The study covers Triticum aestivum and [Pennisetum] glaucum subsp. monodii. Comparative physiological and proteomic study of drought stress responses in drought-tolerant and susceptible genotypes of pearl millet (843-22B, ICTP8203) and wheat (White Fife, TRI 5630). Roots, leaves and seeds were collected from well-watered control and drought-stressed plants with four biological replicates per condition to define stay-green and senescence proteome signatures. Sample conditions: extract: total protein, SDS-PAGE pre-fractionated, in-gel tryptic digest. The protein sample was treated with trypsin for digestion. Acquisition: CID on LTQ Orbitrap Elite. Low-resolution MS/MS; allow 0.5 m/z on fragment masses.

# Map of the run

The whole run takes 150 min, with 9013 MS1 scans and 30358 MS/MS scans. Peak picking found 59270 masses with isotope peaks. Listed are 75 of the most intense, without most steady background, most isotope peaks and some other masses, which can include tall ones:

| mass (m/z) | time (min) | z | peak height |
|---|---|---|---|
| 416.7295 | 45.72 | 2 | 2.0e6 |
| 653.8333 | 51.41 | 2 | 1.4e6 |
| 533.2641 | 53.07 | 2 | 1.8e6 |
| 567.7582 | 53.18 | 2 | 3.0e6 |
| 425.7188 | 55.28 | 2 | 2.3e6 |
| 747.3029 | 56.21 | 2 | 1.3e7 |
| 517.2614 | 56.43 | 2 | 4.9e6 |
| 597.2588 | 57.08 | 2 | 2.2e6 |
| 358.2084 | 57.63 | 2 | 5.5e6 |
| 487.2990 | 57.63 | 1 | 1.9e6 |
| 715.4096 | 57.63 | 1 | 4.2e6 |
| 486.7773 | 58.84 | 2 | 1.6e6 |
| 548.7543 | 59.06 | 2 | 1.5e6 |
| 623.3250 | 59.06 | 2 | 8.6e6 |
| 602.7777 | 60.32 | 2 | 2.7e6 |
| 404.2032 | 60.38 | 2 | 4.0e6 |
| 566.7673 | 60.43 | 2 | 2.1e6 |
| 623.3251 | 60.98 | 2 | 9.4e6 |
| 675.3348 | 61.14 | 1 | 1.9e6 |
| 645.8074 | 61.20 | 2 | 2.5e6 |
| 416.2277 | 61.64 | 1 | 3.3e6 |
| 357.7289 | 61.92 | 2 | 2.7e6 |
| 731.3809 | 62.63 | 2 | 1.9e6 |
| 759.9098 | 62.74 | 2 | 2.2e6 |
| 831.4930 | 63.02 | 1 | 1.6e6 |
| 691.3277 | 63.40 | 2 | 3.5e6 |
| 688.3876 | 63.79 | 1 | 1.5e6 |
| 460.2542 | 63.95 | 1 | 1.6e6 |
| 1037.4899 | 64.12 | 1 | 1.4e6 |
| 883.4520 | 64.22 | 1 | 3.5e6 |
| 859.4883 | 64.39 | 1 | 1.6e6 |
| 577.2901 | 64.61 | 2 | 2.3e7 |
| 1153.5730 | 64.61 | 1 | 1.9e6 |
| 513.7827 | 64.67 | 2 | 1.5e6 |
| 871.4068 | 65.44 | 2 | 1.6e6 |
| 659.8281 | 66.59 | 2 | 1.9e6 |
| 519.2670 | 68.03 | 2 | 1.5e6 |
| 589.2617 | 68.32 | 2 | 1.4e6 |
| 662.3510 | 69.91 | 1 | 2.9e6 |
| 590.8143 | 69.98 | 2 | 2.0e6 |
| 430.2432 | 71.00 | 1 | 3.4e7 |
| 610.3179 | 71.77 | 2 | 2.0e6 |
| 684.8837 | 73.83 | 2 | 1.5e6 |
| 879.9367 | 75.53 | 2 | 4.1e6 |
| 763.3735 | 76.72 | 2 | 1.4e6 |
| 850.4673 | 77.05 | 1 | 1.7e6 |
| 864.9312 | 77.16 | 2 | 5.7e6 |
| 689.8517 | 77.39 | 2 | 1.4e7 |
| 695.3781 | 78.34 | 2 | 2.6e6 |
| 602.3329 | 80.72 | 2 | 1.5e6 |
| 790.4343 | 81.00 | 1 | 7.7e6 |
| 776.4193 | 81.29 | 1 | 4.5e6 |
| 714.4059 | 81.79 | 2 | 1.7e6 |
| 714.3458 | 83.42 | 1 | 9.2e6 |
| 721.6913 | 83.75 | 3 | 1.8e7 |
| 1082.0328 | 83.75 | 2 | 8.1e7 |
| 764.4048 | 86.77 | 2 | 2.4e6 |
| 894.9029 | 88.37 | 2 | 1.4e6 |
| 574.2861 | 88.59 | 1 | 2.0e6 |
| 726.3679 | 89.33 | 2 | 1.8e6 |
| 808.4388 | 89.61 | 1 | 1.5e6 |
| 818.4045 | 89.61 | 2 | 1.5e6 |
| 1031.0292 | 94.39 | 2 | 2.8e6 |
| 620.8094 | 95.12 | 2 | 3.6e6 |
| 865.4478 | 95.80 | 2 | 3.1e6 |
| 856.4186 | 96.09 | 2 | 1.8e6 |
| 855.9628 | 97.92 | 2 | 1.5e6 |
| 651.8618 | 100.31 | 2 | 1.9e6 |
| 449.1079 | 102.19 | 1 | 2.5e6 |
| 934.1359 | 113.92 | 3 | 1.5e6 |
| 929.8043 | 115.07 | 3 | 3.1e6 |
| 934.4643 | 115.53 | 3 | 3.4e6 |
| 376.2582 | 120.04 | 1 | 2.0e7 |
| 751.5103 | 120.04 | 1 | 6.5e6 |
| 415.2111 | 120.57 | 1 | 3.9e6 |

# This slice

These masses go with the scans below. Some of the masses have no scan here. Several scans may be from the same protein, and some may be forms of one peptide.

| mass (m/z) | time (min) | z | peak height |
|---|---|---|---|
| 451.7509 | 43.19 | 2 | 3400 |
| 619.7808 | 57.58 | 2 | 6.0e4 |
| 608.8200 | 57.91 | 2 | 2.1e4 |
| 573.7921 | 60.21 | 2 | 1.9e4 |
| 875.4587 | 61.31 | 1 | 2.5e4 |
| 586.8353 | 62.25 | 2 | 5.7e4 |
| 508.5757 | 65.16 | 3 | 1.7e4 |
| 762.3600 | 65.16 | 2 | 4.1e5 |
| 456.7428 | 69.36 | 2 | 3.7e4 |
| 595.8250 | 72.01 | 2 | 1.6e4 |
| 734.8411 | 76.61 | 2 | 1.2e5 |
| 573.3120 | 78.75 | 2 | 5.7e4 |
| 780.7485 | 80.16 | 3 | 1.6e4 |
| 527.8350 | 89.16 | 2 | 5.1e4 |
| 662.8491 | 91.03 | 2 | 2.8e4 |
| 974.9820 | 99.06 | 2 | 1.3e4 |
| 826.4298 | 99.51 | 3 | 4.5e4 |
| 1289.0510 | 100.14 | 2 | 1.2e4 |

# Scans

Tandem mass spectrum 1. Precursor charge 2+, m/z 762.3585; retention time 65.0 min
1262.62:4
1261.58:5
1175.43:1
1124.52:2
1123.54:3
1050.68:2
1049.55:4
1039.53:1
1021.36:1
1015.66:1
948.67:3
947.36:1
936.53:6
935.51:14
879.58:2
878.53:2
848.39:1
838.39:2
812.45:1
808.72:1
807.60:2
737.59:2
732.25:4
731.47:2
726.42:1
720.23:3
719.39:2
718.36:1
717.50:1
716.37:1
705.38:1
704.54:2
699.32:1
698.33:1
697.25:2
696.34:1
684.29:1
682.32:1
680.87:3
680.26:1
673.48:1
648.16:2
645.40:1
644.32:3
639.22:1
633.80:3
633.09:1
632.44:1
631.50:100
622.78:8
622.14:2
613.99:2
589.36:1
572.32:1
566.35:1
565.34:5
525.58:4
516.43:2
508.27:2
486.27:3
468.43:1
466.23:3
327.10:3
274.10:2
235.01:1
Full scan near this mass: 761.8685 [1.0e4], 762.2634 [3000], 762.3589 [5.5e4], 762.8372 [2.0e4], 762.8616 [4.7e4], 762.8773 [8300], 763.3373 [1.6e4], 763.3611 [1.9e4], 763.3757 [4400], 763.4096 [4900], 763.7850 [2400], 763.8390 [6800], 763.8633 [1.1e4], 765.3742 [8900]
Candidates, best first:
1. YVPDNPTGDVYQR: 99%
Source protein: fructan beta-(2,1)-fructosidase (CFC21_063556, A0A9R1H0J0, Triticum aestivum)
Fragment ions: 466.23: y3, 565.34: y4, 935.51: y8, 1049.55: y9, 1261.58: y11, 631.50: y11++, 680.87: y12++, 719.39: y6-H2O, 516.43: y9-H2O++, 622.78: y11-H2O++ or y11-NH3++, 566.35: y4 isotope, 936.53: y8 isotope, 1050.68: y9 isotope, 1262.62: y11 isotope

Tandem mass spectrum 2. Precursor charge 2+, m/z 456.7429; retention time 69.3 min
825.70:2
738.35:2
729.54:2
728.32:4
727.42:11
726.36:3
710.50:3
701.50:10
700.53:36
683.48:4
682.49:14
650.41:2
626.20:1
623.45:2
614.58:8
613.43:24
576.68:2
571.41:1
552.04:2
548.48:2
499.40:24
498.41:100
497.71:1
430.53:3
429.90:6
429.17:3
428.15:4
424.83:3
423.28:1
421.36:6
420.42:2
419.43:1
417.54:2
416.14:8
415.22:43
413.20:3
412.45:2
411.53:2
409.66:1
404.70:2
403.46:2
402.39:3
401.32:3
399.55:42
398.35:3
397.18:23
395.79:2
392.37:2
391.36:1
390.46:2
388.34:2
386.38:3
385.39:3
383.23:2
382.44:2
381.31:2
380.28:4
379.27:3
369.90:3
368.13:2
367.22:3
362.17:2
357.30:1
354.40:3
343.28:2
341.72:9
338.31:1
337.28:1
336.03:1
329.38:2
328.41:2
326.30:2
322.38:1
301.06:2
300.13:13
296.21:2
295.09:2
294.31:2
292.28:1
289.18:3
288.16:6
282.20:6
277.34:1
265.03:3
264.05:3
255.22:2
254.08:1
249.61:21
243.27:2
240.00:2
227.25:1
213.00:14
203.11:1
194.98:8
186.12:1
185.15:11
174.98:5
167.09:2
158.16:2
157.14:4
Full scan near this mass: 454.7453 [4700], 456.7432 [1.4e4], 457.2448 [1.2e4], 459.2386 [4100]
Candidates, best first:
1. DPSDPLLR: 99%
Source protein: fructan beta-(2,1)-fructosidase (CFC21_063556, A0A9R1H0J0, Triticum aestivum)
Fragment ions: 288.16: y2, 401.32: y3, 498.41: y4, 249.61: y4++, 613.43: y5, 700.53: y6, 399.55: y7++, 213.00: b2, 300.13: b3, 415.22: b4, 738.35: b7, 157.14: y1-H2O, 682.49: y6-H2O, 341.72: y6-H2O++, 282.20: b3-H2O, 397.18: b4-H2O, 185.15: a2, 398.35: b4-H2O isotope, 416.14: b4 isotope, 499.40: y4 isotope, 614.58: y5 isotope, 701.50: y6 isotope

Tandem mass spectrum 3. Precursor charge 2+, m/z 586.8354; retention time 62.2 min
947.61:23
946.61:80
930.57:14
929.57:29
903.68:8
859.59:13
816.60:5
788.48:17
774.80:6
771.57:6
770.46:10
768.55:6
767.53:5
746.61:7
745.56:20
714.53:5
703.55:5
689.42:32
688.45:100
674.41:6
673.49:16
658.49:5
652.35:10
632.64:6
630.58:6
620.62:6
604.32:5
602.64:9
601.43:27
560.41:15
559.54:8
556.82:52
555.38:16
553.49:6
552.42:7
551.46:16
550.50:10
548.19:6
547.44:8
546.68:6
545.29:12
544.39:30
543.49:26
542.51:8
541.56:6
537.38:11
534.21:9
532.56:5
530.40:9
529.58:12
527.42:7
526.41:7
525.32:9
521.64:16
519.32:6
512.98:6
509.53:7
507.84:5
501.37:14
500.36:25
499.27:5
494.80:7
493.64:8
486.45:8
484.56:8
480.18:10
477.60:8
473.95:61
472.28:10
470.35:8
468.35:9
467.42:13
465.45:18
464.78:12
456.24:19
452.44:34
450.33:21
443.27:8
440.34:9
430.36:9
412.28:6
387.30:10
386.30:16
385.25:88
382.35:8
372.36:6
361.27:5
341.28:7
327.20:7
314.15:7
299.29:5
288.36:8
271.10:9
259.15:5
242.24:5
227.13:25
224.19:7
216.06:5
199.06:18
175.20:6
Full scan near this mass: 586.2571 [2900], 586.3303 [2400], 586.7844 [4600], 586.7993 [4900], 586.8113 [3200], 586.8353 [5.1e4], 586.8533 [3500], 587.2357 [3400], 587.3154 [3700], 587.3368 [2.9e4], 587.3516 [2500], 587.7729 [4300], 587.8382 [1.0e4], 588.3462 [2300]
Candidates, best first:
1. LISK(carb)STDPIR: 90%
Source protein: HP domain-containing protein (LOC123072515, A0A3B6FXN1, Triticum aestivum)
Fragment ions: 175.20: y1, 288.36: y2, 385.25: y3, 500.36: y4, 601.43: y5, 688.45: y6, 859.59: y7, 430.36: y7++, 946.61: y8, 473.95: y8++, 227.13: b2, 673.49: b6, 788.48: b7, 929.57: y8-NH3, 467.42: b4-H2O, 555.38: b5-NH3, 770.46: b7-H2O, 386.30: y3 isotope, 674.41: b6 isotope, 689.42: y6 isotope, 930.57: y8-NH3 isotope, 947.61: y8 isotope

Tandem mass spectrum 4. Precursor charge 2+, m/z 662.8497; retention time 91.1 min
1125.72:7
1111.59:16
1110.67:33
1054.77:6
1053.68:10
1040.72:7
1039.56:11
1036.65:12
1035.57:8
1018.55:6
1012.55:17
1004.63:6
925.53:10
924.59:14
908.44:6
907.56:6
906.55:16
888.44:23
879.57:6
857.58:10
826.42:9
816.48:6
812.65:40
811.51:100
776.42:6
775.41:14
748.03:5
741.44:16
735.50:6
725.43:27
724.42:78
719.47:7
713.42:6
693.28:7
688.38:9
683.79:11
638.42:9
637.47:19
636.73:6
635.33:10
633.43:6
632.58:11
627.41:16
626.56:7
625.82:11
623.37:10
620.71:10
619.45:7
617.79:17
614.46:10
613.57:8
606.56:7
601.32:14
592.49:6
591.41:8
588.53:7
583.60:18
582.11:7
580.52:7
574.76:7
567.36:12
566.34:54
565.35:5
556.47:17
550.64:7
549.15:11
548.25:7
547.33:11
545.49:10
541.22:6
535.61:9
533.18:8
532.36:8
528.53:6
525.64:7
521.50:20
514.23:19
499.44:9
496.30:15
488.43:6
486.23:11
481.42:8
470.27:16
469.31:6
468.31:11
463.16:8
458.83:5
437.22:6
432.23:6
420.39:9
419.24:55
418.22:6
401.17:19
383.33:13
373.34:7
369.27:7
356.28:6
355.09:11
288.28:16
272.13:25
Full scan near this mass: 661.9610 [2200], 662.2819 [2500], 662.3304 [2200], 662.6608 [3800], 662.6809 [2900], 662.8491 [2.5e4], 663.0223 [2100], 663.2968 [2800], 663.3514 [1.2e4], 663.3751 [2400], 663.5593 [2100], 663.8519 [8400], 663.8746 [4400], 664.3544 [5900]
Candidates, best first:
1. LTADLSSAFFPR: 99%
Source protein: acylaminoacyl-peptidase (LOC123138938, A0A3B5Z1J7, Triticum aestivum)
Fragment ions: 272.13: y2, 419.24: y3, 566.34: y4, 637.47: y5, 724.42: y6, 811.51: y7, 924.59: y8, 1039.56: y9, 1110.67: y10, 401.17: b4, 514.23: b5, 601.32: b6, 688.38: b7, 1053.68: b10, 619.45: y5-H2O, 383.33: b4-H2O, 496.30: b5-H2O, 741.44: b8-H2O, 888.44: b9-H2O, 1035.57: b10-H2O, 373.34: a4, 486.23: a5, 906.55: b9 or y8-H2O, 420.39: y3 isotope, 567.36: y4 isotope, 638.42: y5 isotope, 725.43: y6 isotope, 812.65: y7 isotope, 925.53: y8 isotope, 1040.72: y9 isotope, 1054.77: b10 isotope, 1111.59: y10 isotope

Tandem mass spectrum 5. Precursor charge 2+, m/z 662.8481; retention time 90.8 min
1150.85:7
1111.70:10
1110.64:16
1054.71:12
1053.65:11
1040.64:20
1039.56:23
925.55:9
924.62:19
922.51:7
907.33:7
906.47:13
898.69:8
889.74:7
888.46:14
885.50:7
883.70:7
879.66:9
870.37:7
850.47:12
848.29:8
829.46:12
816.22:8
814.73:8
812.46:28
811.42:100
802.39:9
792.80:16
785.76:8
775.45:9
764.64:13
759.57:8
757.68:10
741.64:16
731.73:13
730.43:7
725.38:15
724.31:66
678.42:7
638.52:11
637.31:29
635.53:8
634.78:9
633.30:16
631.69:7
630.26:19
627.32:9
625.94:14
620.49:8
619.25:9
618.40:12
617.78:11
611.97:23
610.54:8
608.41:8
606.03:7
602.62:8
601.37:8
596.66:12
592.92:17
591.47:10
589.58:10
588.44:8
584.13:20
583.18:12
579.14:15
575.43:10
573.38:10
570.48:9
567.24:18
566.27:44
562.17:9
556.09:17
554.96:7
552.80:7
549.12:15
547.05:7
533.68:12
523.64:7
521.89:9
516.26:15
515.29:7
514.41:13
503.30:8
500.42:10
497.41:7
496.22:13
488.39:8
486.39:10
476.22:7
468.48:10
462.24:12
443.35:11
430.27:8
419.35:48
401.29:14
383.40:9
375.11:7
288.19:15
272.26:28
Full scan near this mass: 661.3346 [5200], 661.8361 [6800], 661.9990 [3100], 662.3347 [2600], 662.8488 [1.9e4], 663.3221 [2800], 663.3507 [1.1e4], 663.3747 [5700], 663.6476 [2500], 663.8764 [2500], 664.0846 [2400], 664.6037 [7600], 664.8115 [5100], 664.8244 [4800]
Same precursor as scan 4 and at about the same time. Recurring here: scan 4's y3, y4, y5, y6, y7, y8, y9 and y10.
Candidates, best first:
1. LTADLSSAFFPR: 99%
Source protein: acylaminoacyl-peptidase (LOC123138938, A0A3B5Z1J7, Triticum aestivum)
Fragment ions: 272.26: y2, 419.35: y3, 566.27: y4, 637.31: y5, 724.31: y6, 811.42: y7, 924.62: y8, 1039.56: y9, 1110.64: y10, 514.41: b5, 601.37: b6, 759.57: b8, 906.47: b9, 1053.65: b10, 496.22: b5-H2O, 888.46: b9-H2O, 486.39: a5, 401.29: b4 or y3-H2O, 567.24: y4 isotope, 725.38: y6 isotope, 812.46: y7 isotope, 907.33: b9 isotope, 925.55: y8 isotope, 1111.70: y10 isotope

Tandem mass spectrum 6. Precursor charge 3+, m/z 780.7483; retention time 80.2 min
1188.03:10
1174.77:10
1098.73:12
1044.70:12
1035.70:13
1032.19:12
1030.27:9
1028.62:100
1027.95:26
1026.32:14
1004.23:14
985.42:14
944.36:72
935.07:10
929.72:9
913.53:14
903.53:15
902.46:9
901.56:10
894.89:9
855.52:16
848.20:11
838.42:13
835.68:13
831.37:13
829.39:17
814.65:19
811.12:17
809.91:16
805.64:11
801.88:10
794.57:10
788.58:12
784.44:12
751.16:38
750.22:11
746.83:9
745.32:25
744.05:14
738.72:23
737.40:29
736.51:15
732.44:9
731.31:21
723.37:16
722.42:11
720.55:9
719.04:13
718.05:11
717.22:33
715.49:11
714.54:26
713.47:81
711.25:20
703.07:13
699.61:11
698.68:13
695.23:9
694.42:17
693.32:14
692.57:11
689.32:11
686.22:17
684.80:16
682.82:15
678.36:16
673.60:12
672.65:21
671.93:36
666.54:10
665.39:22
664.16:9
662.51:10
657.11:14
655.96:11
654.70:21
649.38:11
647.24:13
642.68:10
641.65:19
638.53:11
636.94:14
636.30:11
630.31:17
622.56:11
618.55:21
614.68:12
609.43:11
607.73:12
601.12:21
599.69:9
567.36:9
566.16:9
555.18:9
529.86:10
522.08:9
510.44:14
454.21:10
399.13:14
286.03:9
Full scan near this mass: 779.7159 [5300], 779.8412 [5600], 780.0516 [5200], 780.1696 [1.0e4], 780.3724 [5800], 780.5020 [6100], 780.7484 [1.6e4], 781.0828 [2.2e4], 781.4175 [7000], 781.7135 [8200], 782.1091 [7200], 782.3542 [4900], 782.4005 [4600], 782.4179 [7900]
Candidates, best first:
1. (ac)-ATAPAPTAAAPAPAAAAAAAPSASVPR: 90%
Source protein: PITH domain-containing protein (LOC123105392, A0A3B6KNL1, Triticum aestivum)
Fragment ions: 713.47: y7, 784.44: y8, 855.52: y9, 654.70: y15++, 738.72: y17++, 944.36: y22++, 286.03: b3, 454.21: b5, 723.37: b8, 636.94: b15++, 671.93: b16++, 814.65: b20++, 714.54: y7 isotope

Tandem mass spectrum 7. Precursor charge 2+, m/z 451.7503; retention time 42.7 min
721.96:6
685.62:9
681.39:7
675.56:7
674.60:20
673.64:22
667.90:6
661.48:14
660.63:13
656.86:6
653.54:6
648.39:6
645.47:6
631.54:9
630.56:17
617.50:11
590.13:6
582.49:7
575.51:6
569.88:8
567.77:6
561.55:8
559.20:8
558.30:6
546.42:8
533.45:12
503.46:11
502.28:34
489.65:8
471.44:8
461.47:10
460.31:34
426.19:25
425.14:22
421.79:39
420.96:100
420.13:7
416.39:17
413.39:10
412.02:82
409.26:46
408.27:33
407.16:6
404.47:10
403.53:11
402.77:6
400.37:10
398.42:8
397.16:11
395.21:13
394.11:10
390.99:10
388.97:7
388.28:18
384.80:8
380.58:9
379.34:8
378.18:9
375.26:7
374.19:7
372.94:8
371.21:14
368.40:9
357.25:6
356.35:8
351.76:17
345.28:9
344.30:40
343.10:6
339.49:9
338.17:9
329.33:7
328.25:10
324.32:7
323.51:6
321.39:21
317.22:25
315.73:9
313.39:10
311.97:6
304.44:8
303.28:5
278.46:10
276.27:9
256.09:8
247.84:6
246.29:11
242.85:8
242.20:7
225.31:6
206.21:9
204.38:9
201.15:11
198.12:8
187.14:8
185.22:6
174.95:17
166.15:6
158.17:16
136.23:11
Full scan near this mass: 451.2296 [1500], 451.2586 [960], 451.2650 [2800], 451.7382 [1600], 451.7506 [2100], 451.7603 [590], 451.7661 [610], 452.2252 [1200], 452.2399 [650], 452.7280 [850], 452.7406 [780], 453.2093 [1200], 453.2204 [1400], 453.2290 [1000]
Candidates, best first: unknown

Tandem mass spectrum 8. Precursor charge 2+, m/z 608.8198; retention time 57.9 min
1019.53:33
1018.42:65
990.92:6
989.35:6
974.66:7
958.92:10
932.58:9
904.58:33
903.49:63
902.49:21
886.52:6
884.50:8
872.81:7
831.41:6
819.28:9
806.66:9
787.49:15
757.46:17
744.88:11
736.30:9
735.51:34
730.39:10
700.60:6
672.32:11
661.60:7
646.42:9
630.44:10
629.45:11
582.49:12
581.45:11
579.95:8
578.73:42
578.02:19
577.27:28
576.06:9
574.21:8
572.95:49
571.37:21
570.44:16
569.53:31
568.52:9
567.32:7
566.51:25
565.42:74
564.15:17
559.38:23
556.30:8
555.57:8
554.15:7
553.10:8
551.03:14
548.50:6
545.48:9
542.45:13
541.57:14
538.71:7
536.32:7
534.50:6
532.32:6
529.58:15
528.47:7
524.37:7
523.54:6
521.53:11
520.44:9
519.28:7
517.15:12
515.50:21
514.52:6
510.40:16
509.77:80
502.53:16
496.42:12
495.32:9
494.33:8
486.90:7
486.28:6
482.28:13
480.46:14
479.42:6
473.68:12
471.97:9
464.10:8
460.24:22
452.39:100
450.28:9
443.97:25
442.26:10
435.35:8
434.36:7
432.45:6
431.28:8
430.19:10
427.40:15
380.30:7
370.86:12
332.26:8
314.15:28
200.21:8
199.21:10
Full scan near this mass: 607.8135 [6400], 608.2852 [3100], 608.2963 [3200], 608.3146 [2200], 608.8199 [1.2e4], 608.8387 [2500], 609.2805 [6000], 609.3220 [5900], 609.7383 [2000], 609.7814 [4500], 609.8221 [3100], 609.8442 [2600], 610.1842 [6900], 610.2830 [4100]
Candidates, best first:
1. VVDPAFQGAGQK: 99%
Source protein: HP domain-containing protein (LOC123072515, A0A3B6FXN1, Triticum aestivum)
Fragment ions: 332.26: y3, 460.24: y5, 735.51: y7, 903.49: y9, 452.39: y9++, 1018.42: y10, 509.77: y10++, 559.38: y11++, 199.21: b2, 314.15: b3, 482.28: b5, 629.45: b6, 757.46: b7, 442.26: y5-H2O, 886.52: y9-NH3, 904.58: y9 isotope, 1019.53: y10 isotope

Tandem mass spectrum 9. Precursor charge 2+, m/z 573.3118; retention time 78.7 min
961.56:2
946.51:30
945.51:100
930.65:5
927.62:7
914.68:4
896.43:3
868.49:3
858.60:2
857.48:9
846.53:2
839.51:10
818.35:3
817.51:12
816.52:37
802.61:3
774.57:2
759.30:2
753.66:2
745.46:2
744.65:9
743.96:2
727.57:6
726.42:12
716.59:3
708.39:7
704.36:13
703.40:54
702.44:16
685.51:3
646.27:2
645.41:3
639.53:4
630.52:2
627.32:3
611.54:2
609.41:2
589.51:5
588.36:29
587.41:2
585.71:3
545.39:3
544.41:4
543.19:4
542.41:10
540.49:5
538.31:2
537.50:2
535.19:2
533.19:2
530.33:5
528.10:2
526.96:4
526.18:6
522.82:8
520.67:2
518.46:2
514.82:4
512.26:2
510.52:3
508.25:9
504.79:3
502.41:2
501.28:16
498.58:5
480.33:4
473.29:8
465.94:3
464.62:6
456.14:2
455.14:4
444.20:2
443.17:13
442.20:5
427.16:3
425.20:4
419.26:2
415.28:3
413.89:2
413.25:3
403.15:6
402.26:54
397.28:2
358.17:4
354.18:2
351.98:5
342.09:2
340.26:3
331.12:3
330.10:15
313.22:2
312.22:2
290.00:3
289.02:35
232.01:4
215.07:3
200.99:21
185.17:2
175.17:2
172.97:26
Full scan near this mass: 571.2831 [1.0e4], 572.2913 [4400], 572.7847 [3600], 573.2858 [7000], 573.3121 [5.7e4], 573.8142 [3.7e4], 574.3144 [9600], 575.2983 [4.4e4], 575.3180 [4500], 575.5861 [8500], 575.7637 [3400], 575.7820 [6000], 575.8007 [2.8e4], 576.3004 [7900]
Candidates, best first:
1. TVELDSVLGGR: 99%
Source protein: HP domain-containing protein (LOC123072515, A0A3B6FXN1, Triticum aestivum)
Fragment ions: 175.17: y1, 232.01: y2, 289.02: y3, 402.26: y4, 501.28: y5, 588.36: y6, 703.40: y7, 816.52: y8, 945.51: y9, 473.29: y9++, 522.82: y10++, 200.99: b2, 330.10: b3, 443.17: b4, 645.41: b6, 857.48: b8, 312.22: b3-H2O, 425.20: b4-H2O, 627.32: b6-H2O, 726.42: b7-H2O, 839.51: b8-H2O, 896.43: b9-H2O, 172.97: a2, 415.28: a4, 403.15: y4 isotope, 444.20: b4 isotope, 502.41: y5 isotope, 589.51: y6 isotope, 704.36: y7 isotope, 727.57: b7-H2O isotope, 817.51: y8 isotope, 858.60: b8 isotope, 946.51: y9 isotope

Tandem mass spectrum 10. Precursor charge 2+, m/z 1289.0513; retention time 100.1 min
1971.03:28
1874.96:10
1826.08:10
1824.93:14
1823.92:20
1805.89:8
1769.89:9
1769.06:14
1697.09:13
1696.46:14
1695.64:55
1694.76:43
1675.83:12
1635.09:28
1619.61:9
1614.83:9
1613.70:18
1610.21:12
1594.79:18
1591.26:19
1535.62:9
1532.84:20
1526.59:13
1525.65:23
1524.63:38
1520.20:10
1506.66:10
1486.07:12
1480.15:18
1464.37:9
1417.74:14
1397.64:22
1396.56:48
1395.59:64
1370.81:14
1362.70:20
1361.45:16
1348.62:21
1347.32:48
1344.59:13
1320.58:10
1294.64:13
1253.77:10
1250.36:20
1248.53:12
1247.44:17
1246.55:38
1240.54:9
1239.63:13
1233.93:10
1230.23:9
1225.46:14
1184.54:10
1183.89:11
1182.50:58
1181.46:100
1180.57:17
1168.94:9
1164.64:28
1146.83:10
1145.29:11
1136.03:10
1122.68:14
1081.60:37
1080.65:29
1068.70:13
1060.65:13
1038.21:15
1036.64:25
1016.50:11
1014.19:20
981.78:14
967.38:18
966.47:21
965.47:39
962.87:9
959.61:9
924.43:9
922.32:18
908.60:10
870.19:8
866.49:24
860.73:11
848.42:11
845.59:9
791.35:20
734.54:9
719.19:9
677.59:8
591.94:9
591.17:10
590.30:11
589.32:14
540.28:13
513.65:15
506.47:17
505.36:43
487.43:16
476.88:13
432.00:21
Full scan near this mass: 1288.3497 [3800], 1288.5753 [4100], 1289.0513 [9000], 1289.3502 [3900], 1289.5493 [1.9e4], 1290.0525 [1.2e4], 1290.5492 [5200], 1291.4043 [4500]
Candidates, best first: unidentified

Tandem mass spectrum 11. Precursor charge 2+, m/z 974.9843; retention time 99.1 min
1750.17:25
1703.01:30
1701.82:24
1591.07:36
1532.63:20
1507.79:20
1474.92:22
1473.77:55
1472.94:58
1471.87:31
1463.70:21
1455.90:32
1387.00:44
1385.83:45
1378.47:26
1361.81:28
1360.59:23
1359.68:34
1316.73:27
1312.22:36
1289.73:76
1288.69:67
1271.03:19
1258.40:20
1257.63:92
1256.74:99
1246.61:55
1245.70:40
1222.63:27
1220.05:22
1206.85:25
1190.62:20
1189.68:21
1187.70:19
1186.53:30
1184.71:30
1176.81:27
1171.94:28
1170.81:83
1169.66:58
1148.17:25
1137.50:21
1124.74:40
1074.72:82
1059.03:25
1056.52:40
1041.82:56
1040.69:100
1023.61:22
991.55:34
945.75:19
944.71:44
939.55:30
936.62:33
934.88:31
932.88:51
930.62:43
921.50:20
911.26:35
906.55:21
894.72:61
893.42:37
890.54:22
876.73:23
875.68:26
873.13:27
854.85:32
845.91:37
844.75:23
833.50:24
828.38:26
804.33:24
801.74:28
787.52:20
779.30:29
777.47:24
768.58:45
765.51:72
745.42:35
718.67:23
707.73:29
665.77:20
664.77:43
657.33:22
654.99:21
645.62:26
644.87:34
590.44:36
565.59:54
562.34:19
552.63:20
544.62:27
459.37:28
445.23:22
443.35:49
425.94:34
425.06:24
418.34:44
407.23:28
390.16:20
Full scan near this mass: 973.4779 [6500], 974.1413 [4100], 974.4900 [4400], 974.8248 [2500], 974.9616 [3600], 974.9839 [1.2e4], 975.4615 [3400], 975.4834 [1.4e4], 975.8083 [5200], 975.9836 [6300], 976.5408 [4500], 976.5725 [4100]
Candidates, best first:
1. EAYLSESEFQTVFGITK: 99%
Source protein: HP domain-containing protein (LOC123072515, A0A3B6FXN1, Triticum aestivum)
Fragment ions: 418.34: y4, 765.51: y7, 893.42: y8, 1040.69: y9, 1169.66: y10, 1256.74: y11, 1385.83: y12, 1472.94: y13, 1056.52: b9, 1184.71: b10, 1701.82: b15, 1023.61: y9-NH3, 459.37: b4-H2O, 1041.82: y9 isotope, 1257.63: y11 isotope, 1387.00: y12 isotope, 1473.77: y13 isotope, 1703.01: b15 isotope

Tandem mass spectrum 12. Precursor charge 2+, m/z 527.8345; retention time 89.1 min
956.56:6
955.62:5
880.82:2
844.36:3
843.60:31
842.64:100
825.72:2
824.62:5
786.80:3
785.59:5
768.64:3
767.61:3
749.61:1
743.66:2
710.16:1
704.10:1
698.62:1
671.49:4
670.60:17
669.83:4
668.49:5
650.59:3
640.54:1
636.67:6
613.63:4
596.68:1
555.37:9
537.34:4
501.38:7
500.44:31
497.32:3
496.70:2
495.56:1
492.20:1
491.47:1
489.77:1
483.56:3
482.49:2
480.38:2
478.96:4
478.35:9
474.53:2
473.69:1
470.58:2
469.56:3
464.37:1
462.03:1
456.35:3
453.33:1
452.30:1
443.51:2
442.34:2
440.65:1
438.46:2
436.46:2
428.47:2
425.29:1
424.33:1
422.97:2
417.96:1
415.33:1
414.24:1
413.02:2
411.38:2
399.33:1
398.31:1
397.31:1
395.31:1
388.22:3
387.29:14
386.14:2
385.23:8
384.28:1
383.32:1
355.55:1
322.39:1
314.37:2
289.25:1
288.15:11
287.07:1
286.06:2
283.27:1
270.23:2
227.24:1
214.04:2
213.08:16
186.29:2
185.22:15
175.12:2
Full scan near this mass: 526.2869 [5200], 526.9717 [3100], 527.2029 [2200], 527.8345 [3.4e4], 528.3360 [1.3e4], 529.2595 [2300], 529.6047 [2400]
Candidates, best first:
1. VLGDGLLVLR: 99%
Source protein: Peptidyl-prolyl cis-trans isomerase (CFC21_080387, A0A9R1L2U4, Triticum aestivum)
Fragment ions: 175.12: y1, 288.15: y2, 387.29: y3, 500.44: y4, 613.63: y5, 670.60: y6, 785.59: y7, 842.64: y8, 955.62: y9, 478.35: y9++, 213.08: b2, 385.23: b4, 555.37: b6, 668.49: b7, 824.62: y8-H2O, 537.34: b6-H2O, 650.59: b7-H2O, 185.22: a2, 386.14: b4 isotope, 388.22: y3 isotope, 501.38: y4 isotope, 671.49: y6 isotope, 825.72: y8-H2O isotope, 843.60: y8 isotope

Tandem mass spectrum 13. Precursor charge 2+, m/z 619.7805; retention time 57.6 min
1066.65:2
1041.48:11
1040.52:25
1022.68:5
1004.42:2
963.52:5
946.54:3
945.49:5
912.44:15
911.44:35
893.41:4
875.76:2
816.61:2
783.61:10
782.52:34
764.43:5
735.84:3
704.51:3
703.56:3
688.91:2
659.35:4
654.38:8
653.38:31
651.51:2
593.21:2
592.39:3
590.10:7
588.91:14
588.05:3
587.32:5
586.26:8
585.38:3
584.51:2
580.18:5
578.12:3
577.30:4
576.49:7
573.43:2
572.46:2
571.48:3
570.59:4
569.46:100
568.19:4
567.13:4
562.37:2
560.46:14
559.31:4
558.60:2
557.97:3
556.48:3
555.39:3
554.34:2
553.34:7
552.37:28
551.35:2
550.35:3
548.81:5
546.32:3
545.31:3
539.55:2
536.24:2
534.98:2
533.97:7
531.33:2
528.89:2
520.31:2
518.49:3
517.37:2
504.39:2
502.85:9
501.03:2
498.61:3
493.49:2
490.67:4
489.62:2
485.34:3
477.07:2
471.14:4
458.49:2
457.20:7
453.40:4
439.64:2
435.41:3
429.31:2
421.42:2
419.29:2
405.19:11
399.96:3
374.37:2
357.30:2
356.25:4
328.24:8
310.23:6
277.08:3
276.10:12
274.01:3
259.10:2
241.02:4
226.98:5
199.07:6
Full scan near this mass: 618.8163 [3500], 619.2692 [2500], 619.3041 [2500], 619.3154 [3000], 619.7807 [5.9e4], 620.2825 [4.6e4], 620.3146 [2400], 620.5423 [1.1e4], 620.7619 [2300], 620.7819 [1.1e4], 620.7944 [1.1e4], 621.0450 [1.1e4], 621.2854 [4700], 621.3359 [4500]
Candidates, best first:
1. TPEEETFETR: 99%
Source protein: HP domain-containing protein (LOC123072515, A0A3B6FXN1, Triticum aestivum)
Fragment ions: 276.10: y2, 405.19: y3, 552.37: y4, 653.38: y5, 782.52: y6, 911.44: y7, 1040.52: y8, 569.46: y9++, 199.07: b2, 328.24: b3, 457.20: b4, 586.26: b5, 963.52: b8, 764.43: y6-H2O, 893.41: y7-H2O, 560.46: y9-H2O++, 310.23: b3-H2O, 945.49: b8-H2O, 429.31: a4, 553.34: y4 isotope, 654.38: y5 isotope, 783.61: y6 isotope, 912.44: y7 isotope, 946.54: b8-H2O isotope, 1041.48: y8 isotope

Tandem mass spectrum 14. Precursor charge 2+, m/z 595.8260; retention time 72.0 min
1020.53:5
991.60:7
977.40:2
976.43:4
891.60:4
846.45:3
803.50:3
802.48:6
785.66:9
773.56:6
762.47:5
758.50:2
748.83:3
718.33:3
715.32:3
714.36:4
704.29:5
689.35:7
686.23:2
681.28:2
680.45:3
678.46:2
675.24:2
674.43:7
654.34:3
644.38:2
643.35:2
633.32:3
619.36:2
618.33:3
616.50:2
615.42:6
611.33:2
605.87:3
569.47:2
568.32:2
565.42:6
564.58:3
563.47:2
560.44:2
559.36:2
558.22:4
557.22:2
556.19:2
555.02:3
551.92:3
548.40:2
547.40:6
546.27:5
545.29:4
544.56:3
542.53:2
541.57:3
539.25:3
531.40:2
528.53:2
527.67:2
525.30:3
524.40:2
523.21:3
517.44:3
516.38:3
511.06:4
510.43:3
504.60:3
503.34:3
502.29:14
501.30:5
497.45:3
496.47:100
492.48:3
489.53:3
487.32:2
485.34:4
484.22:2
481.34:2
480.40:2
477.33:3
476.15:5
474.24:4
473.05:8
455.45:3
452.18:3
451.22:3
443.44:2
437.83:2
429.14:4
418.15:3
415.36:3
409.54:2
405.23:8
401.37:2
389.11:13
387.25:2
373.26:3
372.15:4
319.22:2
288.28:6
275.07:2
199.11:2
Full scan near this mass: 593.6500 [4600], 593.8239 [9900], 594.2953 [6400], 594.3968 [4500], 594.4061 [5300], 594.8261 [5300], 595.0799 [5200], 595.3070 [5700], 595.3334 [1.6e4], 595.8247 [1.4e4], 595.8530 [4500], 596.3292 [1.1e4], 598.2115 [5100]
Candidates, best first:
1. AVEEFIINQK: 99%
Source protein: HP domain-containing protein (LOC123072515, A0A3B6FXN1, Triticum aestivum)
Fragment ions: 389.11: y3, 502.29: y4, 615.42: y5, 762.47: y6, 891.60: y7, 1020.53: y8, 429.14: b4, 689.35: b6, 802.48: b7, 372.15: y3-NH3, 558.22: b5-H2O, 503.34: y4 isotope, 616.50: y5 isotope, 803.50: b7 isotope

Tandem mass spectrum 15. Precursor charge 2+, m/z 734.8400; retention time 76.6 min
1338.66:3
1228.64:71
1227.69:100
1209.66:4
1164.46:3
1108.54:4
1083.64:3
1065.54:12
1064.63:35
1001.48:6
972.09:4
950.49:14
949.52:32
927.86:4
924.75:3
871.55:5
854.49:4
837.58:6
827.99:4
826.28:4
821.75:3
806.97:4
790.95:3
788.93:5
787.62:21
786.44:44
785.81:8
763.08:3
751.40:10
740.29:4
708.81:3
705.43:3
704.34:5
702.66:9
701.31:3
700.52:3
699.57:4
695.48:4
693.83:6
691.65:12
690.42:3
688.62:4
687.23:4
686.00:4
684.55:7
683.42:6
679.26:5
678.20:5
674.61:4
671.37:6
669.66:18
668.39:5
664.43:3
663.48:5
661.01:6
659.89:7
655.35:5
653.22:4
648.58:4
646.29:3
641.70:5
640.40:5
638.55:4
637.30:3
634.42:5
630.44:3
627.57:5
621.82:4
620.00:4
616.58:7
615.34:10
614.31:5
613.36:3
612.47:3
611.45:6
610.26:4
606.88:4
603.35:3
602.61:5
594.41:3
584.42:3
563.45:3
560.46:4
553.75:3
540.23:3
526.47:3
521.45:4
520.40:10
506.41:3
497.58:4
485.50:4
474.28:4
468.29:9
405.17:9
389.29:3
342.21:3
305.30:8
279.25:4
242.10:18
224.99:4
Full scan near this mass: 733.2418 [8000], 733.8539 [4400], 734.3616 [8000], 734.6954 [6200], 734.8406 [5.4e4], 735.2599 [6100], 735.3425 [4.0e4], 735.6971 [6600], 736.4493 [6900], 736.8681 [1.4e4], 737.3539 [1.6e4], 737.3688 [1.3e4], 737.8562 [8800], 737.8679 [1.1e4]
Candidates, best first:
1. LQYDYGNFYASK: 99%
Source protein: fructan beta-(2,1)-fructosidase (CFC21_063556, A0A9R1H0J0, Triticum aestivum)
Fragment ions: 305.30: y3, 468.29: y4, 615.34: y5, 786.44: y7, 949.52: y8, 1064.63: y9, 1227.69: y10, 242.10: b2, 405.17: b3, 520.40: b4, 683.42: b5, 740.29: b6, 854.49: b7, 1001.48: b8, 1164.46: b9, 1209.66: y10-H2O, 1338.66: y11-NH3, 669.66: y11-H2O++, 655.35: a5, 521.45: b4 isotope, 787.62: y7 isotope, 950.49: y8 isotope, 1065.54: y9 isotope, 1228.64: y10 isotope

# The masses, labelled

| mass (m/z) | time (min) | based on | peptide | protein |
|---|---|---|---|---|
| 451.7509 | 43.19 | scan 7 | no label | - |
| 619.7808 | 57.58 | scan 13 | TPEEETFETR | HP domain-containing protein (A0A3B6FXN1) |
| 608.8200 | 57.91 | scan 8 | VVDPAFQGAGQK | HP domain-containing protein (A0A3B6FXN1) |
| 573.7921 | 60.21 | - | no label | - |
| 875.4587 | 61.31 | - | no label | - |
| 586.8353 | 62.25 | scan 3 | LISK(carb)STDPIR | HP domain-containing protein (A0A3B6FXN1) |
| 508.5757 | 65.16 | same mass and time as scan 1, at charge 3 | YVPDNPTGDVYQR | fructan beta-(2,1)-fructosidase (A0A9R1H0J0) |
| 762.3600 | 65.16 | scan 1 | YVPDNPTGDVYQR | fructan beta-(2,1)-fructosidase (A0A9R1H0J0) |
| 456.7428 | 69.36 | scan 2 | DPSDPLLR | fructan beta-(2,1)-fructosidase (A0A9R1H0J0) |
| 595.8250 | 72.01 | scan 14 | AVEEFIINQK | HP domain-containing protein (A0A3B6FXN1) |
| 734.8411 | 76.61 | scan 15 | LQYDYGNFYASK | fructan beta-(2,1)-fructosidase (A0A9R1H0J0) |
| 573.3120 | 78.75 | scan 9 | TVELDSVLGGR | HP domain-containing protein (A0A3B6FXN1) |
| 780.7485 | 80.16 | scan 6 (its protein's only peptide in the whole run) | (ac)-ATAPAPTAAAPAPAAAAAAAPSASVPR | PITH domain-containing protein (A0A3B6KNL1) (rests on one peptide) |
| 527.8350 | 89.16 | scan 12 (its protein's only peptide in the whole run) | VLGDGLLVLR | Peptidyl-prolyl cis-trans isomerase (A0A9R1L2U4) (rests on one peptide) |
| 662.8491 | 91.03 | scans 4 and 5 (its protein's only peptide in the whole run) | LTADLSSAFFPR | acylaminoacyl-peptidase (A0A3B5Z1J7) (rests on one peptide) |
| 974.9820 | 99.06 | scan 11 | EAYLSESEFQTVFGITK | HP domain-containing protein (A0A3B6FXN1) |
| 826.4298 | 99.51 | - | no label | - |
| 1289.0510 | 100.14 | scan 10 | no label | - |

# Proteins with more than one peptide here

- Scans 1, 2 and 15: 3 peptides of fructan beta-(2,1)-fructosidase (CFC21_063556, A0A9R1H0J0, Triticum aestivum). These scans cover residues 158-165 and 297-321 of its 581 residues.
- Scans 3, 8, 9, 11, 13 and 14: 6 peptides of HP domain-containing protein (LOC123072515, A0A3B6FXN1, Triticum aestivum). These scans cover residues 6-17, 84-94, 130-139, 308-317, 969-978 and 986-1002 of its 1023 residues.